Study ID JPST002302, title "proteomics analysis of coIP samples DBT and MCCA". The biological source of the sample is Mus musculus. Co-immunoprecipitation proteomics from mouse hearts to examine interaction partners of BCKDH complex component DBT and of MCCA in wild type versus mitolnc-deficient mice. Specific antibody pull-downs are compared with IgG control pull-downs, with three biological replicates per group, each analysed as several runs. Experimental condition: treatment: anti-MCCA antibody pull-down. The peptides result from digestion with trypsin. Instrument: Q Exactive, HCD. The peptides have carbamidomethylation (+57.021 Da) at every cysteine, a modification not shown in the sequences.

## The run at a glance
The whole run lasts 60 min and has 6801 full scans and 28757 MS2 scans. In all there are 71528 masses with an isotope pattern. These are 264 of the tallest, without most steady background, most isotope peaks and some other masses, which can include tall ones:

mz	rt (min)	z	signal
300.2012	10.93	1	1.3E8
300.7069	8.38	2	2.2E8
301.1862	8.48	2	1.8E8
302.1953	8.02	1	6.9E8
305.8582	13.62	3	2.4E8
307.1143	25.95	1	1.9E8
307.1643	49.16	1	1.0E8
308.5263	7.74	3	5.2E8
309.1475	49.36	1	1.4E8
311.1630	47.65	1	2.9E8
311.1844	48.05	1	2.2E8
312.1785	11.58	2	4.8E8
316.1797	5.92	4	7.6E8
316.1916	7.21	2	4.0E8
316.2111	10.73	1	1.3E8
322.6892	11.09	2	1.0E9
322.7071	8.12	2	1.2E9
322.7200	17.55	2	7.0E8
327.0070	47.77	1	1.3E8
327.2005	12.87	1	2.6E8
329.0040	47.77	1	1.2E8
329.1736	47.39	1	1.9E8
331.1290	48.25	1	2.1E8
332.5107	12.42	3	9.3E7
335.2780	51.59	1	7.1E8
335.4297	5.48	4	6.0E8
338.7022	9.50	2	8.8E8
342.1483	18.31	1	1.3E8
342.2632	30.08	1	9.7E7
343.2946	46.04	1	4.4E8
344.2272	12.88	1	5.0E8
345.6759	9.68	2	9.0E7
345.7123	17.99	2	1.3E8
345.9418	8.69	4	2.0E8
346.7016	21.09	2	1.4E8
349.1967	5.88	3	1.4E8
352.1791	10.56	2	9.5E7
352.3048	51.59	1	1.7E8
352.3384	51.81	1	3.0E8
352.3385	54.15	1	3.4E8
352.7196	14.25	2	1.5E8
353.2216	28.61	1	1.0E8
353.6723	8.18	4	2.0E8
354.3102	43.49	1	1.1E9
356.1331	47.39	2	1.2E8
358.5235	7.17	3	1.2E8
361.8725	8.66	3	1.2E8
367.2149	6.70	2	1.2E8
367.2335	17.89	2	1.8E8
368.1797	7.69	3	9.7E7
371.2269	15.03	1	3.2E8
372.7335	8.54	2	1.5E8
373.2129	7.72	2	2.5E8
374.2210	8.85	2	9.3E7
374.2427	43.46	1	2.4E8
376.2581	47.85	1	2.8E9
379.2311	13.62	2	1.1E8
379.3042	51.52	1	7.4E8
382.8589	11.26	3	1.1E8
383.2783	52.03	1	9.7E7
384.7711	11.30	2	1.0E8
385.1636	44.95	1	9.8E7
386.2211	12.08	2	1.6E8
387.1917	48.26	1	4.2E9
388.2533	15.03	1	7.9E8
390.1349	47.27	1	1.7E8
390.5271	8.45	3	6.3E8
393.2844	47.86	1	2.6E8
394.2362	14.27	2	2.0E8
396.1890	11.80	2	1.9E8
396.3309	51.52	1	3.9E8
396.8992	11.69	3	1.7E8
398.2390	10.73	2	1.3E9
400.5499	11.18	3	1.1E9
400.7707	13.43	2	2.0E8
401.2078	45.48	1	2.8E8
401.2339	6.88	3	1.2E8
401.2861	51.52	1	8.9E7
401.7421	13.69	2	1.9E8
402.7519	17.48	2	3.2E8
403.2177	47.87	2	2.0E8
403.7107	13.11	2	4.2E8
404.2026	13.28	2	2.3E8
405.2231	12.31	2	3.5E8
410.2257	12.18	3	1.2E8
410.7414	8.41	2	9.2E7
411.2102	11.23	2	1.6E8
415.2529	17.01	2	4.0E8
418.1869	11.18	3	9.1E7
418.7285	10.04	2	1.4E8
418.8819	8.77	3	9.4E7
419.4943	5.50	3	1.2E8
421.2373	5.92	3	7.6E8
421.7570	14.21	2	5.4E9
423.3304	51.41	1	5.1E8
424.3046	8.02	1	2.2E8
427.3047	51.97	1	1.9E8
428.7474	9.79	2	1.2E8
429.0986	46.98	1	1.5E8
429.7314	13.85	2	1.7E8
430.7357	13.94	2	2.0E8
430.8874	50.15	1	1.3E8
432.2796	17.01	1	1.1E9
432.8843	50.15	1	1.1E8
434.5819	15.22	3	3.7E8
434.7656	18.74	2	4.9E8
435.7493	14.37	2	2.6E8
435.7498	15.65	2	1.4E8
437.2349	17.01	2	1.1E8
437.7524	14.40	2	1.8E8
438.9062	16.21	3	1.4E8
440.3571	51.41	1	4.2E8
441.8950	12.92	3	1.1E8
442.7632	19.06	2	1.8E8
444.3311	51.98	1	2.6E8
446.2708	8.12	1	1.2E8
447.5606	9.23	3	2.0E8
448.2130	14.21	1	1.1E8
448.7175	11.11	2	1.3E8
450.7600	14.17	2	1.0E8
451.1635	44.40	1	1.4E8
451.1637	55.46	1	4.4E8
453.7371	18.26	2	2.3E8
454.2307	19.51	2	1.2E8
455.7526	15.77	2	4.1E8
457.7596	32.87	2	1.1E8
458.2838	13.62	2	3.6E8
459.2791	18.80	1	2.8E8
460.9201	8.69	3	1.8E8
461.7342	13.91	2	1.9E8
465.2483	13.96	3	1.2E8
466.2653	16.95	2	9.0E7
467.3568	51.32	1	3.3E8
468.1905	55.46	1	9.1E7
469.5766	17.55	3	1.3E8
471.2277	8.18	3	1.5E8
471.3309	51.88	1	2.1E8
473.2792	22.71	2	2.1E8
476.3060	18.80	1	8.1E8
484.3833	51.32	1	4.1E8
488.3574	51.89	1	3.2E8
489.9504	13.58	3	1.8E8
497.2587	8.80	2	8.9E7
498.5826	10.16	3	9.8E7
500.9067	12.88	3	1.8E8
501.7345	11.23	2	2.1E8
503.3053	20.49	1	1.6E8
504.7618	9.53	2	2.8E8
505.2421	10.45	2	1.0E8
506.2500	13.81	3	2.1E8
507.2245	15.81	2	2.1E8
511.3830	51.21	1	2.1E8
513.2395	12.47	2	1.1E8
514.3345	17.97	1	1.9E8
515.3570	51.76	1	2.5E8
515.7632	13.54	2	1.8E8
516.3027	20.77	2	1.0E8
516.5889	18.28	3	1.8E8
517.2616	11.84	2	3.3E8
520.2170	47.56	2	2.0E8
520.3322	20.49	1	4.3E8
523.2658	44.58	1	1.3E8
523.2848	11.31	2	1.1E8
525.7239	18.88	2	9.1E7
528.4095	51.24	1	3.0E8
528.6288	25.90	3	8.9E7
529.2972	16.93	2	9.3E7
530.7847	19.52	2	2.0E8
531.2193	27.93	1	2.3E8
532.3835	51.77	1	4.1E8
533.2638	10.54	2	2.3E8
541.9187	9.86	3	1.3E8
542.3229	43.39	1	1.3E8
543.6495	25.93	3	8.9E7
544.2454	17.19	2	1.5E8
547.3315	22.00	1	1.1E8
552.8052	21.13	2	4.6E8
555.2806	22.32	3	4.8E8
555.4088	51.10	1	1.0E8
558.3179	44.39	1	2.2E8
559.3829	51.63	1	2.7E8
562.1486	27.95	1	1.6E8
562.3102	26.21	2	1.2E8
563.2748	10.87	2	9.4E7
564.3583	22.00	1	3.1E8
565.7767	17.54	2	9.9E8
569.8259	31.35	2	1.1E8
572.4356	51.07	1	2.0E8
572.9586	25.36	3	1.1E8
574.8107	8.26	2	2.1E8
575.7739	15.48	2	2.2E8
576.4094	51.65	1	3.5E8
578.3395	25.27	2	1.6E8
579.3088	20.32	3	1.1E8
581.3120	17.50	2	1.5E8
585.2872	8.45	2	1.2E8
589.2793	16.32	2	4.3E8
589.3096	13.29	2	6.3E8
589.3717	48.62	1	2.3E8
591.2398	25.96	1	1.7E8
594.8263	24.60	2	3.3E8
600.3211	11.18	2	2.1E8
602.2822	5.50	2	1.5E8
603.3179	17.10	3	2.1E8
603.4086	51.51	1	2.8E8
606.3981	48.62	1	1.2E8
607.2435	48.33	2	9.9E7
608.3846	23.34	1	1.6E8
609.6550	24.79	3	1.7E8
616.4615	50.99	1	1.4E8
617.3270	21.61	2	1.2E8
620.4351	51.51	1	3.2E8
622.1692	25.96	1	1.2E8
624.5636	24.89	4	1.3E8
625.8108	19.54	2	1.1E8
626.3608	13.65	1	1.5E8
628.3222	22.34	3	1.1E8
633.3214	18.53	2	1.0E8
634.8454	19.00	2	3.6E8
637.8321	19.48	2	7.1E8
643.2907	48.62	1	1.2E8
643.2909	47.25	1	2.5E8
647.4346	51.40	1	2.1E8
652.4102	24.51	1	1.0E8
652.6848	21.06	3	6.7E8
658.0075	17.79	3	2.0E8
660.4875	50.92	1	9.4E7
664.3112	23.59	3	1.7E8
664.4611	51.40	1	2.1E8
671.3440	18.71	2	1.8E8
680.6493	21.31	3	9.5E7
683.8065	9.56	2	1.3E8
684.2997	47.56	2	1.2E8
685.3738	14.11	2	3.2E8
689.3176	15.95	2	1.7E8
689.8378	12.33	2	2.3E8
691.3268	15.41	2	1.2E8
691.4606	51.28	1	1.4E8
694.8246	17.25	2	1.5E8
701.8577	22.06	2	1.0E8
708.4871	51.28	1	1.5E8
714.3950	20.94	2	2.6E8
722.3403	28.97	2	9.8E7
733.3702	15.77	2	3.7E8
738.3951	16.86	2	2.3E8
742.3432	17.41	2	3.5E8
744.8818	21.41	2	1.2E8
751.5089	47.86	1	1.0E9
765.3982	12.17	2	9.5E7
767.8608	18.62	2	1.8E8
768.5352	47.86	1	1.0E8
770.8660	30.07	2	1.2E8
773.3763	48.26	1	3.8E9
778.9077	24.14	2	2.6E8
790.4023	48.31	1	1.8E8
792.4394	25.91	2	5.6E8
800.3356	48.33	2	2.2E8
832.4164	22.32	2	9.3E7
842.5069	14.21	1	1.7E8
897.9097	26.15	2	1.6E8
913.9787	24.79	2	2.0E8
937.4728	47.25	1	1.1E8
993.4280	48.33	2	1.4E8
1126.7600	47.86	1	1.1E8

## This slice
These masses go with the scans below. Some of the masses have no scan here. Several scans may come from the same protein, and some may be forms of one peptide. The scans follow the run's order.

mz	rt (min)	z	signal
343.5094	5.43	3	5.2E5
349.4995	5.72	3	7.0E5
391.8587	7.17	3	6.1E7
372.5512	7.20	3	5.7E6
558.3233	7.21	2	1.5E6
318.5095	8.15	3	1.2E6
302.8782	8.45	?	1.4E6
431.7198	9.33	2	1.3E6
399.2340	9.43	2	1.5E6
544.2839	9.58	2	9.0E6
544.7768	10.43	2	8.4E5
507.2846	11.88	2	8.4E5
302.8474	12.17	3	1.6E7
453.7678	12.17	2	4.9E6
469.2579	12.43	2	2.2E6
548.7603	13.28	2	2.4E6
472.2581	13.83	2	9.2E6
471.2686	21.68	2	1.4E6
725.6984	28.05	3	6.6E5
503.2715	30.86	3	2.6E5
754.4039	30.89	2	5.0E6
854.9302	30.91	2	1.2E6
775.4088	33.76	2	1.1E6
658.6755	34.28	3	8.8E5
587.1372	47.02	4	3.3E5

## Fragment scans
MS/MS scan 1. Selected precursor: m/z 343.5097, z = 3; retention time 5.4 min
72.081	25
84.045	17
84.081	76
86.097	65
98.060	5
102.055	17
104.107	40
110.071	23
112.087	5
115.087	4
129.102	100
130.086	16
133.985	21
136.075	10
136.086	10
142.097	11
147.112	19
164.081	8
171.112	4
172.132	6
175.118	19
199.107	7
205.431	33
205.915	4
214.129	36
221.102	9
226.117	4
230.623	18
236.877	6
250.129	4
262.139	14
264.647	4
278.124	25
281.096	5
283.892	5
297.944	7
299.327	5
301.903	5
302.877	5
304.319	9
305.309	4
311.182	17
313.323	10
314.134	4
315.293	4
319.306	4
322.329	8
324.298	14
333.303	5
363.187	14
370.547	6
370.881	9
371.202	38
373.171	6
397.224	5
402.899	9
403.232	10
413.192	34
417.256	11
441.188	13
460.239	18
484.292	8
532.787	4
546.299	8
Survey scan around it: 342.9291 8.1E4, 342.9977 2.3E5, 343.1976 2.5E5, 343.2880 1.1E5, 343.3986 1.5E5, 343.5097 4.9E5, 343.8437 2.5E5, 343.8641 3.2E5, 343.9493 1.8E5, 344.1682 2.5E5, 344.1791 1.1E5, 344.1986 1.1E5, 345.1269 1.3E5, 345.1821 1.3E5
What each peak is: [(147.11, "y1"), (262.14, "y2"), (363.19, "y3"), (460.24, "y4"), (230.62, "y4 2+"), (164.08, "b1"), (221.10, "b2"), (278.12, "b3"), (441.19, "b4"), (129.10, "y1-H2O"), (130.09, "y1-NH3"), (136.09, "a1"), (250.13, "a3"), (413.19, "a4"), (314.13, "int. PTD"), (84.08, "imm. K-NH3"), (110.07, "imm. H"), (136.08, "imm. Y")]
Peptide call: [Delta:H(2)C(2)]-HGGYKPTDK, probable

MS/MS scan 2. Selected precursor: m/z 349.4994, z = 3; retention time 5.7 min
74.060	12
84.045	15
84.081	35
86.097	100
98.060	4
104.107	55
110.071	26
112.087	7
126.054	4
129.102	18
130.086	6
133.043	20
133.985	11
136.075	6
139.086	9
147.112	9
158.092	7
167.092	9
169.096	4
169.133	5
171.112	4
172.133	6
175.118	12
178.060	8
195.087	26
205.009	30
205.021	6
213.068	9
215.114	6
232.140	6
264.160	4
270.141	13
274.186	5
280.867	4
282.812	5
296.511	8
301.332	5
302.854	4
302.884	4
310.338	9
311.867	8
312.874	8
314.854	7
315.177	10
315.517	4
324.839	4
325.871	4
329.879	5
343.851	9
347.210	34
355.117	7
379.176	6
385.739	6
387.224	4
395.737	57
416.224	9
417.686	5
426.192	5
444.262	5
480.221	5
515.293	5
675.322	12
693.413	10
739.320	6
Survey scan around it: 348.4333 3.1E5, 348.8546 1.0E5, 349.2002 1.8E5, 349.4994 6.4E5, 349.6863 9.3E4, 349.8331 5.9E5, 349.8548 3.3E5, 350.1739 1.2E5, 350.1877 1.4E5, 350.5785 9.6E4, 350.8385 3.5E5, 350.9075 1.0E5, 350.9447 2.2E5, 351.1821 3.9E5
What each peak is: [(175.12, "y1"), (232.14, "y2"), (379.18, "y3"), (480.22, "y4"), (739.32, "y6"), (171.11, "b2"), (158.09, "y1-NH3"), (215.11, "y2-NH3"), (315.18, "y3-CH4SO"), (416.22, "y4-CH4SO"), (515.29, "y5-CH4SO"), (675.32, "y6-CH4SO"), (355.12, "int. GHC"), (74.06, "imm. T"), (86.10, "imm. L/I"), (110.07, "imm. H"), (112.09, "imm. R-NH3"), (133.04, "imm. C(cam)")]
Peptide call: LGHCVTM[Oxidation]GR, secure

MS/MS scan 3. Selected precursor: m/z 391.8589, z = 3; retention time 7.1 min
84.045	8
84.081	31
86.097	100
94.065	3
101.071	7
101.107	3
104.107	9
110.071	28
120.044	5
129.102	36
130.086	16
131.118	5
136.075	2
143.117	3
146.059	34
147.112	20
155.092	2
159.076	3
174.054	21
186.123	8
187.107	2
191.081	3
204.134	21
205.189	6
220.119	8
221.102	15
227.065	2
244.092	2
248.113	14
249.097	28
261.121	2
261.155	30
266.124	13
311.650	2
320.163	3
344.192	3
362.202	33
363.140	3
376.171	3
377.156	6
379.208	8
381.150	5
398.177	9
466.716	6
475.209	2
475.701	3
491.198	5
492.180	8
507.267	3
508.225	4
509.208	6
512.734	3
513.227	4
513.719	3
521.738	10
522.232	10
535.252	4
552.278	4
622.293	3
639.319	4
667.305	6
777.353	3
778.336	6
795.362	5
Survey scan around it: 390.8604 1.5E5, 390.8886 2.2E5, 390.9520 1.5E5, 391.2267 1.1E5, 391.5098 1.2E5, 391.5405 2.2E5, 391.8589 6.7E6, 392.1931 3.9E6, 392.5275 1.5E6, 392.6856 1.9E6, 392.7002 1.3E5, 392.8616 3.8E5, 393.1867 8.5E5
What each peak is: [(147.11, "y1"), (204.13, "y2"), (261.16, "y3"), (552.28, "y6"), (639.32, "y7"), (320.16, "y7 2+"), (535.25, "b4"), (622.29, "b5"), (311.65, "b5 2+"), (129.10, "y1-H2O"), (130.09, "y1-NH3"), (186.12, "y2-H2O"), (187.11, "y2-NH3"), (101.07, "a1"), (344.19, "a3"), (84.05, "imm. Q-NH3"), (84.08, "imm. K-NH3"), (101.11, "imm. K"), (136.08, "imm. Y")]
Peptide call: QKDYSSGFGGK, probable

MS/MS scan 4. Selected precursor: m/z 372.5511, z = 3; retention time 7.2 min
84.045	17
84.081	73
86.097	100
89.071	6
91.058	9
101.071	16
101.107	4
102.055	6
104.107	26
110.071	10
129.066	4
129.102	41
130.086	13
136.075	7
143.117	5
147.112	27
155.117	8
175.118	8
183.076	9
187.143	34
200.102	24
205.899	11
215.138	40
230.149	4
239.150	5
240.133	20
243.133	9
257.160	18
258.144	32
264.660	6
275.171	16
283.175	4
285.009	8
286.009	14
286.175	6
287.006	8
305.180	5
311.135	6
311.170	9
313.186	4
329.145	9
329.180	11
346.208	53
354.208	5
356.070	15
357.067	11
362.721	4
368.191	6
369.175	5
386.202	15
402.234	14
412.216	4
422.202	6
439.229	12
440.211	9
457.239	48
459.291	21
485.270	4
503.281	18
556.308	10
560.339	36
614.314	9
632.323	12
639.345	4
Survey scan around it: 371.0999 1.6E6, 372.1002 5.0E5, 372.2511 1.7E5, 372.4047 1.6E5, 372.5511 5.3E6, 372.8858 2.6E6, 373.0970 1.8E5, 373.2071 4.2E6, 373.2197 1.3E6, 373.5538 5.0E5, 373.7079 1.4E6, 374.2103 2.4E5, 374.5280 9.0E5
What each peak is: [(147.11, "y1"), (275.17, "y2"), (346.21, "y3"), (459.29, "y4"), (230.15, "y4 2+"), (560.34, "y5"), (258.14, "b2"), (386.20, "b3"), (457.24, "b4"), (556.31, "b5"), (329.18, "b6 2+"), (485.27, "b9 2+"), (129.10, "y1-H2O"), (130.09, "y1-NH3"), (257.16, "y2-H2O"), (240.13, "b2-H2O"), (368.19, "b3-H2O"), (369.18, "b3-NH3"), (439.23, "b4-H2O"), (440.21, "b4-NH3"), (639.35, "b6-H2O"), (101.11, "a1"), (187.14, "int. TL-CO"), (200.10, "int. QA"), (215.14, "int. TL"), (286.18, "int. TLA"), (311.14, "int. EQA-H2O"), (313.19, "int. LAQ"), (329.15, "int. EQA"), (84.05, "imm. E-H2O"), (84.08, "imm. K-NH3"), (86.10, "imm. L/I"), (101.07, "imm. Q"), (102.06, "imm. E")]
Peptide call: KEQAVTLAQK, secure
Likely co-fragmented peptide: LETPSAK (2+), giving b2 243.13, y3 305.18, y4 402.23, y5 503.28, y6 632.32

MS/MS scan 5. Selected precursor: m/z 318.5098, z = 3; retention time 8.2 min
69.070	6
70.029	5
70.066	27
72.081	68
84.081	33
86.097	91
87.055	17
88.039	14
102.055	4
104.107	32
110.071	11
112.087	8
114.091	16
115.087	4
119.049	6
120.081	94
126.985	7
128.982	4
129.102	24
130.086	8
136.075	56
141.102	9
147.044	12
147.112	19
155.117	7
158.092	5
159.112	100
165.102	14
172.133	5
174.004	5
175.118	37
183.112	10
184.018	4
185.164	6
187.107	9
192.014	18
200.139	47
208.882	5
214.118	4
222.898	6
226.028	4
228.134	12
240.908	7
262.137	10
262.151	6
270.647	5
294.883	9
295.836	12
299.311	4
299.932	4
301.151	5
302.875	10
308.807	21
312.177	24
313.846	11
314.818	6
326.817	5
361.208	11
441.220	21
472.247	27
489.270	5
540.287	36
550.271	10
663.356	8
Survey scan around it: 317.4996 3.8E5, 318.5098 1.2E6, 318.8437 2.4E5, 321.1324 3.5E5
What each peak is: [(175.12, "y1"), (312.18, "y2"), (441.22, "y3"), (540.29, "y4"), (270.65, "y4 2+"), (187.11, "b2"), (301.15, "b3"), (158.09, "y1-NH3"), (262.14, "y4-NH3 2+"), (159.11, "a2"), (72.08, "imm. V"), (86.10, "imm. L/I"), (87.06, "imm. N"), (102.06, "imm. E"), (110.07, "imm. H"), (112.09, "imm. R-NH3")]
Peptide call: SVNIVEHR, secure

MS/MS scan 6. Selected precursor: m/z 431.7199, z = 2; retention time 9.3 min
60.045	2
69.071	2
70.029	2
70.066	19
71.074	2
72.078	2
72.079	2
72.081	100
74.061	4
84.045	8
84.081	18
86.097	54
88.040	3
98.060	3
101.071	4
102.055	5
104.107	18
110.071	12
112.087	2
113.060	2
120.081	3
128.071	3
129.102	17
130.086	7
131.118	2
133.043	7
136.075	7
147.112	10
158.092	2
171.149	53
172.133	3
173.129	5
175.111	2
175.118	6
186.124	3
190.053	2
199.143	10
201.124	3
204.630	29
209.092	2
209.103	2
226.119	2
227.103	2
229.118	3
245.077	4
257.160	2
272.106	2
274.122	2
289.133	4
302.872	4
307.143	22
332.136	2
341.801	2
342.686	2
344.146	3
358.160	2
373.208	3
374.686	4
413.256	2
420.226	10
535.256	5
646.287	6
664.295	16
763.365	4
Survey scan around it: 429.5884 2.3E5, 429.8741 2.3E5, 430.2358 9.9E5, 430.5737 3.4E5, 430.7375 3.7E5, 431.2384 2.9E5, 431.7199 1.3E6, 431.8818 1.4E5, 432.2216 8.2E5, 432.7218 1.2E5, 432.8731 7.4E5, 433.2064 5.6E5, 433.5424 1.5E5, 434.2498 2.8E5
What each peak is: [(147.11, "y1"), (535.26, "y4"), (664.30, "y5"), (763.37, "y6"), (199.14, "b2"), (129.10, "y1-H2O"), (130.09, "y1-NH3"), (257.16, "y2-H2O"), (646.29, "y5-H2O"), (171.15, "a2"), (72.08, "imm. V"), (84.05, "imm. E-H2O"), (84.08, "imm. K-NH3"), (101.07, "imm. Q"), (102.06, "imm. E")]
Peptide call: VVEMEQK, probable

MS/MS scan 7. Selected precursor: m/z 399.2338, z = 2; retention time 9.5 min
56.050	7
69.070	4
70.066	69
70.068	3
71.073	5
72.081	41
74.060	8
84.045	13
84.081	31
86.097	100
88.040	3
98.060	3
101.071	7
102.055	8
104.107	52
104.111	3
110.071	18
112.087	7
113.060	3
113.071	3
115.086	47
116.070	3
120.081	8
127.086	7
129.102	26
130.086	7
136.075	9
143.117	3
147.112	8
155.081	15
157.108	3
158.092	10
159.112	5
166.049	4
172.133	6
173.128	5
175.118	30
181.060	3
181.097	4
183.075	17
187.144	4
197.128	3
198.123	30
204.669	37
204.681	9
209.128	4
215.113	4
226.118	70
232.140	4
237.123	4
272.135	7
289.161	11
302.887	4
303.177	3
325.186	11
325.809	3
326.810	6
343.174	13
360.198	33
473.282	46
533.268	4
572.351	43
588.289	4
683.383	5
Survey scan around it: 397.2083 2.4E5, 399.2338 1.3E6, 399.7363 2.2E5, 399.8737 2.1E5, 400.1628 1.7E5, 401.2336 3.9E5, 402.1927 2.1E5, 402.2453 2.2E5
What each peak is: [(175.12, "y1"), (232.14, "y2"), (289.16, "y3"), (360.20, "y4"), (473.28, "y5"), (572.35, "y6"), (98.06, "b1"), (226.12, "b2"), (325.19, "b3"), (157.11, "y1-H2O"), (158.09, "y1-NH3"), (215.11, "y2-NH3"), (272.14, "y3-NH3"), (343.17, "y4-NH3"), (683.38, "y7-NH3"), (70.07, "a1"), (198.12, "a2"), (72.08, "imm. V"), (84.05, "imm. Q-NH3"), (86.10, "imm. L/I"), (101.07, "imm. Q"), (112.09, "imm. R-NH3")]
Peptide call: [Delta:H(2)C(2)]-AQVLAGGR, probable

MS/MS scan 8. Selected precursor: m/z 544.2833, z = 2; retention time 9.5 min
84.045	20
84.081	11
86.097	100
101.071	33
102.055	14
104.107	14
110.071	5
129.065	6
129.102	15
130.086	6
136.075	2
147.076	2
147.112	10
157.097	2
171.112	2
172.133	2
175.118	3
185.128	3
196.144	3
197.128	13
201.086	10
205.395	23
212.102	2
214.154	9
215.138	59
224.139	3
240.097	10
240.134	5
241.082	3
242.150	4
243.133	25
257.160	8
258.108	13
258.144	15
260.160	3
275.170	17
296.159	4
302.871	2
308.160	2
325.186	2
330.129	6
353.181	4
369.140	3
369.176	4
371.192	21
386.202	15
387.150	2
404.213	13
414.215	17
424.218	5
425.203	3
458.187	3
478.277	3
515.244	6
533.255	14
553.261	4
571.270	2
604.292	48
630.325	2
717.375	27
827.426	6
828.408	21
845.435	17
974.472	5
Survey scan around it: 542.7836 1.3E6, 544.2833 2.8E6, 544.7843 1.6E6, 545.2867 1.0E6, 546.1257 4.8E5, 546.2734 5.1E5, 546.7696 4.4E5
What each peak is: [(147.11, "y1"), (275.17, "y2"), (404.21, "y3"), (533.26, "y4"), (604.29, "y5"), (717.38, "y6"), (845.44, "y7"), (974.47, "y8"), (243.13, "b2"), (371.19, "b3"), (129.10, "y1-H2O"), (130.09, "y1-NH3"), (257.16, "y2-H2O"), (258.14, "y2-NH3"), (386.20, "y3-H2O"), (515.24, "y4-H2O"), (827.43, "y7-H2O"), (828.41, "y7-NH3"), (414.22, "y7-H2O 2+"), (353.18, "b3-H2O"), (215.14, "a2"), (185.13, "int. IA"), (201.09, "int. AE"), (214.15, "int. QI-CO"), (240.10, "int. EQ-H2O"), (242.15, "int. QI"), (258.11, "int. EQ"), (330.13, "int. AEE"), (369.14, "int. EEQ-H2O"), (387.15, "int. EEQ"), (458.19, "int. AEEQ"), (84.05, "imm. E-H2O"), (84.08, "imm. K-NH3"), (86.10, "imm. L/I"), (101.07, "imm. Q"), (102.06, "imm. E")]
Peptide call: LEQIAEEQK, secure

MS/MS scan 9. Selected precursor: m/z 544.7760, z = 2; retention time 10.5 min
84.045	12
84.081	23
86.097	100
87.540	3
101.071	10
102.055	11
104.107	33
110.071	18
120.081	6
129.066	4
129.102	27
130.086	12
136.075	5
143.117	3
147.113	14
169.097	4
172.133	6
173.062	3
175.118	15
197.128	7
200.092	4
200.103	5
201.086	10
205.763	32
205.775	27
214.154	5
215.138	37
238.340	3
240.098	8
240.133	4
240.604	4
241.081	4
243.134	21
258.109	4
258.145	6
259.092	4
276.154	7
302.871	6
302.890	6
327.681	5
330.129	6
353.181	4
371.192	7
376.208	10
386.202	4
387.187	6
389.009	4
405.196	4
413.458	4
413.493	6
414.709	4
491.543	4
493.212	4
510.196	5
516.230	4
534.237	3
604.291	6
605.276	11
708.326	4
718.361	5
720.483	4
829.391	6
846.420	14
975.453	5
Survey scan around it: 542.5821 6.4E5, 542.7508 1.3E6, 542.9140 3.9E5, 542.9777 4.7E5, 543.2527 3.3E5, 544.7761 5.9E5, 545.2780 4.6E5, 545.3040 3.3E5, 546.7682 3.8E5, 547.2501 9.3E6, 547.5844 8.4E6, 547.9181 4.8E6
Compared with scan 8, the neutral mass is about 0.99 Da heavier. Shared peaks include that scan's b2, b3 and y1. Shifted by that mass: scan 8's y2 to 276.15, y3 to 405.20, y4 to 534.24, y5 to 605.28, y6 to 718.36.
What each peak is: [(147.11, "y1"), (276.15, "y2"), (405.20, "y3"), (534.24, "y4"), (605.28, "y5"), (718.36, "y6"), (846.42, "y7"), (975.45, "y8"), (243.13, "b2"), (371.19, "b3"), (129.10, "y1-H2O"), (130.09, "y1-NH3"), (258.15, "y2-H2O"), (387.19, "y3-H2O"), (516.23, "y4-H2O"), (829.39, "y7-NH3"), (414.71, "y7-H2O 2+"), (353.18, "b3-H2O"), (215.14, "a2"), (201.09, "int. AE"), (240.10, "int. EQ-H2O"), (241.08, "int. EE-H2O"), (258.11, "int. EQ"), (259.09, "int. EE"), (330.13, "int. AEE"), (84.05, "imm. E-H2O"), (84.08, "imm. K-NH3"), (86.10, "imm. L/I"), (101.07, "imm. Q"), (102.06, "imm. E")]
Peptide call: LEQIAEEQ[Deamidated]K, secure

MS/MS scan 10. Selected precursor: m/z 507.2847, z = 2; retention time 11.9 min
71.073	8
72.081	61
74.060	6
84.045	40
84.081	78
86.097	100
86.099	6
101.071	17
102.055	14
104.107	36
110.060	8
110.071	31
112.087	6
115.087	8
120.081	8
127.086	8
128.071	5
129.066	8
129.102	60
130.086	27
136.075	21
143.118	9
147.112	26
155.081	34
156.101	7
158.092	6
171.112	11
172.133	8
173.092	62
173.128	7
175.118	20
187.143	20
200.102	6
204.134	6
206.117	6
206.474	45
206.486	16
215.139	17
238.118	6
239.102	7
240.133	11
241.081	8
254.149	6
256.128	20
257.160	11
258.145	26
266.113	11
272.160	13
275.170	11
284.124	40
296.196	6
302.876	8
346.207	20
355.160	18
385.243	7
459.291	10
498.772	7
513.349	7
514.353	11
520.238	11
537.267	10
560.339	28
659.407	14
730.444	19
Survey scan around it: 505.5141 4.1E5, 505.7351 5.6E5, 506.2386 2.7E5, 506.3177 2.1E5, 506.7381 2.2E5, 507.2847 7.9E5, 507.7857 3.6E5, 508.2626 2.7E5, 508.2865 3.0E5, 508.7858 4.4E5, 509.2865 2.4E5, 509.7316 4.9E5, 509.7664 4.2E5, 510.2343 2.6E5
Relative to scan 4, this peptide measures about 102.08 Da lighter. The peaks in common include that scan's y1, y2, y3, y4 and y5. Shifted by that mass: that scan's b3 to 284.12 (b2 here), b4 to 355.16 (b3 here).
What each peak is: [(147.11, "y1"), (275.17, "y2"), (346.21, "y3"), (459.29, "y4"), (560.34, "y5"), (659.41, "y6"), (730.44, "y7"), (284.12, "b2"), (355.16, "b3"), (129.10, "y1-H2O"), (130.09, "y1-NH3"), (257.16, "y2-H2O"), (258.15, "y2-NH3"), (272.16, "y5-NH3 2+"), (266.11, "b2-H2O"), (537.27, "b5-H2O"), (128.07, "a1"), (256.13, "a2"), (498.77, "precursor-NH3 2+"), (385.24, "int. AVTL"), (72.08, "imm. V"), (74.06, "imm. T"), (84.05, "imm. E-H2O"), (84.08, "imm. K-NH3"), (86.10, "imm. L/I"), (101.07, "imm. Q"), (102.06, "imm. E")]
Peptide call: [Delta:H(2)C(2)]-EQAVTLAQK, probable

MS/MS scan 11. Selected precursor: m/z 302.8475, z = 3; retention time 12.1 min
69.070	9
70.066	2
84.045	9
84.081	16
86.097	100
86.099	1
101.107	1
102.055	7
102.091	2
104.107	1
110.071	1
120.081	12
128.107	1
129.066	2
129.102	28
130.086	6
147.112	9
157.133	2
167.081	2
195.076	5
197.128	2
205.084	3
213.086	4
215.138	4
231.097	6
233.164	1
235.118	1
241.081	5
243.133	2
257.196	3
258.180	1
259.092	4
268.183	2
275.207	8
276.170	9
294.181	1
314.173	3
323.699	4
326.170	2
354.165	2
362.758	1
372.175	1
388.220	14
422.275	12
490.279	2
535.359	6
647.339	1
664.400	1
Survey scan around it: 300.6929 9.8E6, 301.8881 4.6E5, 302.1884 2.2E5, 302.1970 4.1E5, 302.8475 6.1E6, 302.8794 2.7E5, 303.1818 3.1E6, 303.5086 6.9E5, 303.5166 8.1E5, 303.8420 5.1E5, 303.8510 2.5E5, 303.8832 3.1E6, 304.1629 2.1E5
What each peak is: [(147.11, "y1"), (275.21, "y2"), (422.28, "y3"), (535.36, "y4"), (268.18, "y4 2+"), (664.40, "y5"), (243.13, "b2"), (372.18, "b3"), (129.10, "y1-H2O"), (130.09, "y1-NH3"), (257.20, "y2-H2O"), (258.18, "y2-NH3"), (323.70, "y5-H2O 2+"), (388.22, "y6-H2O 2+"), (354.17, "b3-H2O"), (215.14, "a2"), (231.10, "int. EE-CO"), (241.08, "int. EE-H2O"), (259.09, "int. EE"), (276.17, "int. FK"), (84.05, "imm. E-H2O"), (84.08, "imm. K-NH3"), (86.10, "imm. L/I"), (101.11, "imm. K"), (102.06, "imm. E"), (120.08, "imm. F")]
Peptide call: IEEIFKK, secure

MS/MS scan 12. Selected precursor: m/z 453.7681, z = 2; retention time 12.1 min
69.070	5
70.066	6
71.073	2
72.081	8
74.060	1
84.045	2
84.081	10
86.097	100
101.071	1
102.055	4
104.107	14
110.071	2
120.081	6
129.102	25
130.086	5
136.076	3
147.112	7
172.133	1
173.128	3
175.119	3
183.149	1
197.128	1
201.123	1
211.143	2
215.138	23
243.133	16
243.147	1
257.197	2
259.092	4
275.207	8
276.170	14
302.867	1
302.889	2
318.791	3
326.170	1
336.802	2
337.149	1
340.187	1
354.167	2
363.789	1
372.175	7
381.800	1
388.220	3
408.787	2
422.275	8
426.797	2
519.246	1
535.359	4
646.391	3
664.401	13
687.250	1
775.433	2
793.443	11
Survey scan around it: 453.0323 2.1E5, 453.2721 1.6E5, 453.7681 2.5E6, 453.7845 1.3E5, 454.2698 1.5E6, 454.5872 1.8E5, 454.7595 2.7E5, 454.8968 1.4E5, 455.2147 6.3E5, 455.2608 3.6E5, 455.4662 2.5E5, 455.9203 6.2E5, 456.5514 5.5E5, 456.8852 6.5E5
Same neutral mass as scan 11, in a different charge state and at about the same time. The peaks in common include scan 11's b2, b3, y1, y2, y3, y4 and y5.
What each peak is: [(147.11, "y1"), (275.21, "y2"), (422.28, "y3"), (535.36, "y4"), (664.40, "y5"), (793.44, "y6"), (243.13, "b2"), (372.18, "b3"), (129.10, "y1-H2O"), (130.09, "y1-NH3"), (257.20, "y2-H2O"), (646.39, "y5-H2O"), (775.43, "y6-H2O"), (388.22, "y6-H2O 2+"), (354.17, "b3-H2O"), (215.14, "a2"), (259.09, "int. EE"), (276.17, "int. FK"), (519.25, "int. EEIF"), (84.05, "imm. E-H2O"), (84.08, "imm. K-NH3"), (86.10, "imm. L/I"), (102.06, "imm. E"), (120.08, "imm. F")]
Peptide call: IEEIFKK, secure

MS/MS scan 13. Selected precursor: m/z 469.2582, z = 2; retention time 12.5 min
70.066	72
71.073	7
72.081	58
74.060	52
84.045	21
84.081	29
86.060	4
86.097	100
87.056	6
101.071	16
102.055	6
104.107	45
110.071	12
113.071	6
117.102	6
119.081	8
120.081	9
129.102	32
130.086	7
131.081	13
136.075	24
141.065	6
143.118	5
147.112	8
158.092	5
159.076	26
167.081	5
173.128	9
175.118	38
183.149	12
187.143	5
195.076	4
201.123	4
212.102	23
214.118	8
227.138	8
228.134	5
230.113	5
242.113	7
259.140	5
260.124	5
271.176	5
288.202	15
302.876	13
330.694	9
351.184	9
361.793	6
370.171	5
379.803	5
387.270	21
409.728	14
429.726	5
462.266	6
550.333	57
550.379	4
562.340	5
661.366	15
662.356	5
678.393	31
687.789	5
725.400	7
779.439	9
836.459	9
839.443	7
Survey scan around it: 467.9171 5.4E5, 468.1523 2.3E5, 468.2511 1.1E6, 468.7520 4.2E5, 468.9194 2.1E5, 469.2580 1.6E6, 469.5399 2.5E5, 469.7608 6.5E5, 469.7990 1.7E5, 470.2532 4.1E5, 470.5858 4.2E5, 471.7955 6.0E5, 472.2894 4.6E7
What each peak is: [(175.12, "y1"), (288.20, "y2"), (387.27, "y3"), (550.33, "y4"), (678.39, "y5"), (779.44, "y6"), (836.46, "y7"), (159.08, "b2"), (260.12, "b3"), (158.09, "y1-NH3"), (271.18, "y2-NH3"), (661.37, "y5-NH3"), (409.73, "y7-H2O 2+"), (141.07, "b2-H2O"), (242.11, "b3-H2O"), (370.17, "b4-H2O"), (74.06, "a1"), (131.08, "a2"), (212.10, "int. TQ-H2O"), (230.11, "int. TQ"), (72.08, "imm. V"), (84.05, "imm. Q-NH3"), (86.10, "imm. L/I"), (101.07, "imm. Q"), (136.08, "imm. Y")]
Peptide call: TGTQYVLR, secure

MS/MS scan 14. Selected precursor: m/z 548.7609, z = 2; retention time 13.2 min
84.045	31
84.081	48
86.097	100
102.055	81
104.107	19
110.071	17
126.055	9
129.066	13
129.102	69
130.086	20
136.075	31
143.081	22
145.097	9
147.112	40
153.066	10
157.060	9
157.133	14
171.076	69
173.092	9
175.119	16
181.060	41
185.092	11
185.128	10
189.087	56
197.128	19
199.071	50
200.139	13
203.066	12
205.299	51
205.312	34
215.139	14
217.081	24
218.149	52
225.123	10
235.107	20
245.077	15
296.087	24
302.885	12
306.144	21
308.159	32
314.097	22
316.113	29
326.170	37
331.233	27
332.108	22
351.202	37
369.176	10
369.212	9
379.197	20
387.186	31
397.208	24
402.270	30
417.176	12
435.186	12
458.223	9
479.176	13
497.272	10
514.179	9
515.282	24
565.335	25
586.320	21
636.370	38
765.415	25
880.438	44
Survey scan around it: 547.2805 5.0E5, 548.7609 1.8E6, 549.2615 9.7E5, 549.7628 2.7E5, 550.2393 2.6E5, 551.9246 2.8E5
What each peak is: [(147.11, "y1"), (218.15, "y2"), (331.23, "y3"), (402.27, "y4"), (565.34, "y5"), (636.37, "y6"), (765.42, "y7"), (880.44, "y8"), (217.08, "b2"), (332.11, "b3"), (129.10, "y1-H2O"), (130.09, "y1-NH3"), (200.14, "y2-H2O"), (199.07, "b2-H2O"), (314.10, "b3-H2O"), (514.18, "b5-H2O"), (102.06, "a1"), (189.09, "a2"), (157.13, "int. AI-CO"), (185.13, "int. AI"), (203.07, "int. SD"), (235.11, "int. AY"), (245.08, "int. DE"), (306.14, "int. AYA"), (316.11, "int. DEA"), (435.19, "int. EAYA"), (479.18, "int. DEAY"), (84.05, "imm. E-H2O"), (84.08, "imm. K-NH3"), (86.10, "imm. L/I"), (136.08, "imm. Y")]
Peptide call: [Acetyl]-SSDEAYAIAK, probable

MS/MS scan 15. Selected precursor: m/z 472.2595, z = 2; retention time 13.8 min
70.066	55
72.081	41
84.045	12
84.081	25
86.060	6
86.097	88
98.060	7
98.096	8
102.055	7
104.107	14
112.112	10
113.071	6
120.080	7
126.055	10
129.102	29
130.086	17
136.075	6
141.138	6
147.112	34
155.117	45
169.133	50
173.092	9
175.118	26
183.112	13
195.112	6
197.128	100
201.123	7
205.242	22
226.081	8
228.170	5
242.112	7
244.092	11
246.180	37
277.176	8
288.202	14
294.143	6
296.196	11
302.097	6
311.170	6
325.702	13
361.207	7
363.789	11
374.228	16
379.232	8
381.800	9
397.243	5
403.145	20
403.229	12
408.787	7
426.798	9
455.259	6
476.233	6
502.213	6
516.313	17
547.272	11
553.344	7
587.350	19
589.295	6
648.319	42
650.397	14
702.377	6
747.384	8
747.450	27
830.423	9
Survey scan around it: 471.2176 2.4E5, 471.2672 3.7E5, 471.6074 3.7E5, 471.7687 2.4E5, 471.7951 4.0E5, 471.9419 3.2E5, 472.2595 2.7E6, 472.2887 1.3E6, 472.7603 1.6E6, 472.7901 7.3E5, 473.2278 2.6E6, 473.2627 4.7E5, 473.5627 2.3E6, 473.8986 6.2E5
What each peak is: [(147.11, "y1"), (246.18, "y2"), (361.21, "y3"), (476.23, "y4"), (547.27, "y5"), (648.32, "y6"), (747.38, "y7"), (197.13, "b2"), (296.20, "b3"), (397.24, "b4"), (129.10, "y1-H2O"), (130.09, "y1-NH3"), (228.17, "y2-H2O"), (379.23, "b4-H2O"), (112.11, "a1"), (169.13, "a2"), (173.09, "int. TA"), (183.11, "int. VT-H2O"), (201.12, "int. VT"), (302.10, "int. ADD"), (403.15, "int. TADD"), (72.08, "imm. V"), (84.08, "imm. K-NH3"), (86.10, "imm. L/I")]
Peptide call: [Delta:H(2)C(2)]-LGVTADDVK, favoured

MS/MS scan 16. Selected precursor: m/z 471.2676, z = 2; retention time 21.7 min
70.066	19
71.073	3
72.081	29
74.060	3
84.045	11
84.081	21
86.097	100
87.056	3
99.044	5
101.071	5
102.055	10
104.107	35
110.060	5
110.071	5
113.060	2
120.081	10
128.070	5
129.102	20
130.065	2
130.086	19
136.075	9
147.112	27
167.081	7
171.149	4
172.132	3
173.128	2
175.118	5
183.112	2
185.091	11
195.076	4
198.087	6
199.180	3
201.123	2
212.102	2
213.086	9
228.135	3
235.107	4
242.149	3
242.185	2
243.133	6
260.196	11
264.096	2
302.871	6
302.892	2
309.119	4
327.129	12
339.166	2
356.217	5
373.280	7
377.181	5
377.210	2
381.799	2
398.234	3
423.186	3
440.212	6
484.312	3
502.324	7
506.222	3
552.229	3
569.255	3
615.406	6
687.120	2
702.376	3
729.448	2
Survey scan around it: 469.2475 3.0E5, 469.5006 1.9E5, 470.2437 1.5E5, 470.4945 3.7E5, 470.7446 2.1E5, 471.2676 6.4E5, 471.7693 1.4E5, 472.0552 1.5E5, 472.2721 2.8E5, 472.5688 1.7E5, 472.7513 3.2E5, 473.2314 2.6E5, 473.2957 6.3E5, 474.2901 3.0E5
What each peak is: [(147.11, "y1"), (260.20, "y2"), (373.28, "y3"), (502.32, "y4"), (615.41, "y5"), (729.45, "y6"), (213.09, "b2"), (327.13, "b3"), (440.21, "b4"), (569.26, "b5"), (129.10, "y1-H2O"), (130.09, "y1-NH3"), (242.19, "y2-H2O"), (484.31, "y4-H2O"), (195.08, "b2-H2O"), (309.12, "b3-H2O"), (423.19, "b4-NH3"), (552.23, "b5-NH3"), (128.07, "a1"), (185.09, "a2"), (228.14, "int. NL"), (243.13, "int. LE"), (356.22, "int. LEL"), (84.05, "imm. E-H2O"), (84.08, "imm. K-NH3"), (86.10, "imm. L/I"), (87.06, "imm. N"), (102.06, "imm. E")]
Peptide call: [Delta:H(2)C(2)]-EGNLELLK, probable

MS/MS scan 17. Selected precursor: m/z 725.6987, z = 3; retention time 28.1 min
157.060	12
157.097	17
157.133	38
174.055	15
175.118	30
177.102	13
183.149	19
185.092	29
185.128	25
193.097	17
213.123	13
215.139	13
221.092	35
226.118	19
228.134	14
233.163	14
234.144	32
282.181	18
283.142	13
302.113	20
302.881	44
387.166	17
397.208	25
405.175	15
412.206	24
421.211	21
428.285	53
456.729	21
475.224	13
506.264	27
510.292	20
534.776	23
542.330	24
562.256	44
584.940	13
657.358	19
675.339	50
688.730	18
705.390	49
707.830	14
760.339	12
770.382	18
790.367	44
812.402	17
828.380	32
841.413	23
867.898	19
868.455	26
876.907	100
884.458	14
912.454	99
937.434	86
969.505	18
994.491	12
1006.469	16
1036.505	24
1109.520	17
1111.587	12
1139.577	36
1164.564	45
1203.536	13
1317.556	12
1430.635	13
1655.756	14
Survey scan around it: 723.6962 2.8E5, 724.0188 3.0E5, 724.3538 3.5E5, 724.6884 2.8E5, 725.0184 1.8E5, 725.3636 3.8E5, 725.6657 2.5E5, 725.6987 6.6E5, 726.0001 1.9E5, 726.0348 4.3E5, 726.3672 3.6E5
What each peak is: [(175.12, "y1"), (475.22, "y4"), (562.26, "y5"), (675.34, "y6"), (790.37, "y7"), (937.43, "y8"), (1036.51, "y9"), (1164.56, "y11"), (770.38, "b8"), (841.41, "b9"), (421.21, "b9 2+"), (912.45, "b10"), (456.73, "b10 2+"), (506.26, "b11 2+"), (534.78, "b12 2+"), (1139.58, "b13"), (412.21, "b9-H2O 2+"), (994.49, "b11-NH3"), (884.46, "a10"), (1111.59, "a13"), (228.13, "int. AVG")]
Peptide call: [Delta:H(2)C(2)]-RGTGGVDTAAVGAVFDISNADR, uncertain

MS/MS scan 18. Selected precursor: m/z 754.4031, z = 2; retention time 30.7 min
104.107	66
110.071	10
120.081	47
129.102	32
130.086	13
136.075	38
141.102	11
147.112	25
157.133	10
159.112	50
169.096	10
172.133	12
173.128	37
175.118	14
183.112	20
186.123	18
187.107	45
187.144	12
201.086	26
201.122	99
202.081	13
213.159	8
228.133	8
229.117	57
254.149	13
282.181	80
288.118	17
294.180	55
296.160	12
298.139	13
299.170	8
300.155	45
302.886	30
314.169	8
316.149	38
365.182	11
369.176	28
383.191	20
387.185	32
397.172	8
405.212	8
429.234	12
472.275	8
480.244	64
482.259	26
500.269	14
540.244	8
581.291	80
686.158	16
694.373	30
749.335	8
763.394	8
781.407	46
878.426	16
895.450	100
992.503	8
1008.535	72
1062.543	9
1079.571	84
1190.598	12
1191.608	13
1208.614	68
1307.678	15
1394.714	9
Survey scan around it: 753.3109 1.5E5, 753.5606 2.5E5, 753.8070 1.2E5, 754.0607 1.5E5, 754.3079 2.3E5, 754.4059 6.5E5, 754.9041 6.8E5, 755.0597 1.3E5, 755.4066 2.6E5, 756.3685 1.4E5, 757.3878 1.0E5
What each peak is: [(147.11, "y1"), (294.18, "y2"), (480.24, "y4"), (581.29, "y5"), (694.37, "y6"), (781.41, "y7"), (895.45, "y8"), (1008.54, "y9"), (1079.57, "y10"), (1208.61, "y11"), (1307.68, "y12"), (1394.71, "y13"), (201.12, "b2"), (429.23, "b4"), (500.27, "b5"), (129.10, "y1-H2O"), (130.09, "y1-NH3"), (405.21, "y3-H2O"), (763.39, "y7-H2O"), (878.43, "y8-NH3"), (1062.54, "y10-NH3"), (1190.60, "y11-H2O"), (183.11, "b2-H2O"), (282.18, "b3-H2O"), (482.26, "b5-H2O"), (173.13, "a2"), (472.28, "a5"), (159.11, "int. SV-CO"), (169.10, "int. SV-H2O"), (187.11, "int. SV"), (201.09, "int. EA"), (202.08, "int. NS"), (228.13, "int. LN"), (229.12, "int. VE"), (288.12, "int. TGE"), (296.16, "int. EAL-H2O"), (298.14, "int. SVE-H2O"), (299.17, "int. ALN"), (300.16, "int. VEA"), (314.17, "int. EAL"), (316.15, "int. SVE"), (387.19, "int. SVEA"), (120.08, "imm. F"), (1191.61, "y11-H2O isotope")]
Peptide call: LSVEALNSLTGEFK, secure

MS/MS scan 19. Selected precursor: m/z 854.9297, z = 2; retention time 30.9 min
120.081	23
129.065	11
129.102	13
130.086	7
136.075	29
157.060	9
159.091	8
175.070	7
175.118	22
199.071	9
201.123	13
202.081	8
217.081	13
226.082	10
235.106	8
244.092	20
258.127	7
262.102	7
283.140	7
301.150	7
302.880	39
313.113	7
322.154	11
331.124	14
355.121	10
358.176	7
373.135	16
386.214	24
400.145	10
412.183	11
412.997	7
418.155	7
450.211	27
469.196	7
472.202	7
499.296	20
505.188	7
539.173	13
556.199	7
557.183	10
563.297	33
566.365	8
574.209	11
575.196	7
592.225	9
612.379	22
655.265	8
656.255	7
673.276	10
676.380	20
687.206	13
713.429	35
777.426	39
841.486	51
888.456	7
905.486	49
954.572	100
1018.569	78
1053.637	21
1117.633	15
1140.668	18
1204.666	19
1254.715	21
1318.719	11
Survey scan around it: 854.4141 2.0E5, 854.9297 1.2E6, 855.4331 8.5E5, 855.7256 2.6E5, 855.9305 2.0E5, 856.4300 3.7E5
What each peak is: [(175.12, "y1"), (322.15, "y2"), (450.21, "y3"), (563.30, "y4"), (676.38, "y5"), (777.43, "y6"), (905.49, "y7"), (1018.57, "y8"), (1117.63, "y9"), (1204.67, "y10"), (1318.72, "y11"), (175.07, "b2"), (262.10, "b3"), (505.19, "b5"), (592.23, "b6"), (386.21, "y3-CH4SO"), (499.30, "y4-CH4SO"), (612.38, "y5-CH4SO"), (713.43, "y6-CH4SO"), (841.49, "y7-CH4SO"), (888.46, "y7-NH3"), (954.57, "y8-CH4SO"), (1053.64, "y9-CH4SO"), (1140.67, "y10-CH4SO"), (1254.72, "y11-CH4SO"), (157.06, "b2-H2O"), (244.09, "b3-H2O"), (373.14, "b4-H2O"), (574.21, "b6-H2O"), (575.20, "b6-NH3"), (673.28, "b7-H2O"), (283.14, "int. NSV-H2O"), (301.15, "int. NSV"), (313.11, "int. SEN-H2O"), (331.12, "int. SEN"), (418.16, "int. SSEN")]
Peptide call: SSSENSVLQTLLQM[Oxidation]R, secure

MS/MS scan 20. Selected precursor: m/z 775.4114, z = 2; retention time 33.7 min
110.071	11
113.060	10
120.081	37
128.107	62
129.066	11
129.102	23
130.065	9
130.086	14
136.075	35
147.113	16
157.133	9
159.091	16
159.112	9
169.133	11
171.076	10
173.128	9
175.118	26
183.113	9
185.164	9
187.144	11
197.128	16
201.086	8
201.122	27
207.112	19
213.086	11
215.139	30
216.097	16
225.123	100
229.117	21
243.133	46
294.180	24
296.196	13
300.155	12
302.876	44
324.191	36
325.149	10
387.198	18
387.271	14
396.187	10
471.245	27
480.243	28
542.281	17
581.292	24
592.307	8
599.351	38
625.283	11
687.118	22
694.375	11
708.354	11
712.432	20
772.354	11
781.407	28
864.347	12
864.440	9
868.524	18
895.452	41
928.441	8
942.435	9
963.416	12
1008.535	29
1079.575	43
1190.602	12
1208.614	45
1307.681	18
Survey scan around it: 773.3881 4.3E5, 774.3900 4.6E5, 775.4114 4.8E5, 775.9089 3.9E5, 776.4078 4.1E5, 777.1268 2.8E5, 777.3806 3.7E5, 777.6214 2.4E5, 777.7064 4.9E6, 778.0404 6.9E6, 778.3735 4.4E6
Compared with scan 18, the neutral mass is about 42.02 Da heavier. The peaks in common include scan 18's y5, y6, y7, y8, y9, y10, y11 and y12. Moved by the same mass: that scan's b2 to 243.13, b4 to 471.25, b5 to 542.28.
What each peak is: [(147.11, "y1"), (294.18, "y2"), (480.24, "y4"), (581.29, "y5"), (694.38, "y6"), (781.41, "y7"), (895.45, "y8"), (1008.54, "y9"), (1079.58, "y10"), (1208.61, "y11"), (1307.68, "y12"), (243.13, "b2"), (471.25, "b4"), (542.28, "b5"), (129.10, "y1-H2O"), (130.09, "y1-NH3"), (1190.60, "y11-H2O"), (225.12, "b2-H2O"), (324.19, "b3-H2O"), (128.11, "a1"), (215.14, "a2"), (173.13, "int. SL-CO"), (183.11, "int. SL-H2O"), (201.09, "int. EA"), (201.12, "int. SL"), (229.12, "int. VE"), (300.16, "int. VEA"), (120.08, "imm. F")]
Peptide call: [Acetyl]-LSVEALNSLTGEFK, probable

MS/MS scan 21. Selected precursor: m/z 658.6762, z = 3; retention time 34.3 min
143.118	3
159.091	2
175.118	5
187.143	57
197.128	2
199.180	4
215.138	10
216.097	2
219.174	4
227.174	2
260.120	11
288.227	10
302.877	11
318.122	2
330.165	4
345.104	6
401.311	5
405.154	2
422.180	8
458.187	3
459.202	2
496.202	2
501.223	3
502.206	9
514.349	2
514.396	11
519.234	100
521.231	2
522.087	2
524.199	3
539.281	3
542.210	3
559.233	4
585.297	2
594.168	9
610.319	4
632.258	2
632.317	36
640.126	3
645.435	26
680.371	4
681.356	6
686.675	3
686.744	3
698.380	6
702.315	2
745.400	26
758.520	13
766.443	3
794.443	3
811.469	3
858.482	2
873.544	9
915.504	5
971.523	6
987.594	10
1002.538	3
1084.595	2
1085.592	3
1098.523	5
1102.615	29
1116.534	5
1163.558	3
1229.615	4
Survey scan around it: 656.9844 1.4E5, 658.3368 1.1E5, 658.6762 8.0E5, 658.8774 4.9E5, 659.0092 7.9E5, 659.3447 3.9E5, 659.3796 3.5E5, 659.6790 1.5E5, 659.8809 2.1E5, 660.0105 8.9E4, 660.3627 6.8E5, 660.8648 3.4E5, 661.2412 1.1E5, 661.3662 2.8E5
What each peak is: nothing assigned
Peptide call: unknown

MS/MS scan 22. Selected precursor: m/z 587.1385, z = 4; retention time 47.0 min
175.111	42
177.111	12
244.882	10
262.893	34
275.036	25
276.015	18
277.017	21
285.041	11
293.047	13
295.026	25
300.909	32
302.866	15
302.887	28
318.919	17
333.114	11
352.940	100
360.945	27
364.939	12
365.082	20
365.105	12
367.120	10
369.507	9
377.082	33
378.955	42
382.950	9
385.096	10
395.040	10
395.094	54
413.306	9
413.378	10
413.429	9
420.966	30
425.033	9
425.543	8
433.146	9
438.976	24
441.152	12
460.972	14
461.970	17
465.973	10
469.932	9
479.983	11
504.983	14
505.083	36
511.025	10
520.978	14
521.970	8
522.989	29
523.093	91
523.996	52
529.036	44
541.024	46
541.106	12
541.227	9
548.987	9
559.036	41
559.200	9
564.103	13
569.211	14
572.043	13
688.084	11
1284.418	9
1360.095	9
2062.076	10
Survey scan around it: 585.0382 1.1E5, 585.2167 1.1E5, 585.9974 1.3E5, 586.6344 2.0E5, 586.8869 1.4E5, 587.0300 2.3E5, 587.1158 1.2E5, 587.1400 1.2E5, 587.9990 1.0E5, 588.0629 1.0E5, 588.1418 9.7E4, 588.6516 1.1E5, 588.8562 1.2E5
What each peak is: nothing assigned
Peptide call: unknown

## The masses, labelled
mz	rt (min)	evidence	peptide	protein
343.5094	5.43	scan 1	[Delta:H(2)C(2)]-HGGYKPTDK	Ckm
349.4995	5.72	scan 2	LGHCVTM[Oxidation]GR	Acot7
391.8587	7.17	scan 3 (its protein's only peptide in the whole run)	QKDYSSGFGGK	Cttn (rests on one peptide)
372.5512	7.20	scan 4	KEQAVTLAQK	Sucla2
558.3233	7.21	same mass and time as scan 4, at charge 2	KEQAVTLAQK	Sucla2
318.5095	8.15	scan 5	SVNIVEHR	Tefm
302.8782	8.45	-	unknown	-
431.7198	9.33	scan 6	VVEMEQK	Neb
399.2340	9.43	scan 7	[Delta:H(2)C(2)]-AQVLAGGR	Sucla2
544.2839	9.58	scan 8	LEQIAEEQK	Raly
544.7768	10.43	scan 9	LEQIAEEQ[Deamidated]K	Raly
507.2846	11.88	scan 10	[Delta:H(2)C(2)]-EQAVTLAQK	Sucla2
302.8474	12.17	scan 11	IEEIFKK	Ckm
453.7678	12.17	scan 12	IEEIFKK	Ckm
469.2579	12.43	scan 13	TGTQYVLR	Serpinb6b
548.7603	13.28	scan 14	[Acetyl]-SSDEAYAIAK	Sucla2
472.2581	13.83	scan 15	[Delta:H(2)C(2)]-LGVTADDVK (uncertain)	Mdh1, if the peptide is right
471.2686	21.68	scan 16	[Delta:H(2)C(2)]-EGNLELLK	Mrps35
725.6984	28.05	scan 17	[Delta:H(2)C(2)]-RGTGGVDTAAVGAVFDISNADR (uncertain)	Ckm, if the peptide is right
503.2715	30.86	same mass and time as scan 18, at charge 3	LSVEALNSLTGEFK	Ckm
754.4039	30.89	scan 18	LSVEALNSLTGEFK	Ckm
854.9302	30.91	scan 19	SSSENSVLQTLLQM[Oxidation]R	Mrps35
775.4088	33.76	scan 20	[Acetyl]-LSVEALNSLTGEFK	Ckm
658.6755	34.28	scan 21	unknown	-
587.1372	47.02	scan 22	unknown	-

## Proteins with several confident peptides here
- Scans 1, 11, 12, 18 and 20: 3 peptides of Creatine kinase M-type (Ckm, P07310). These scans cover residues 97-105, 157-170 and 260-266 of its 381 residues. Scan 17 may belong here too.
- Scans 4, 7, 10 and 14: 4 peptides of Succinate--CoA ligase [ADP-forming] subunit beta, mitochondrial (Sucla2, Q9Z2I9). These scans cover residues 79-88, 99-106 and 216-225 of its 463 residues.
- Scans 16 and 19: 2 peptides of Small ribosomal subunit protein mS35 (Mrps35, Q8BJZ4). These scans cover residues 97-104 and 253-267 of its 320 residues.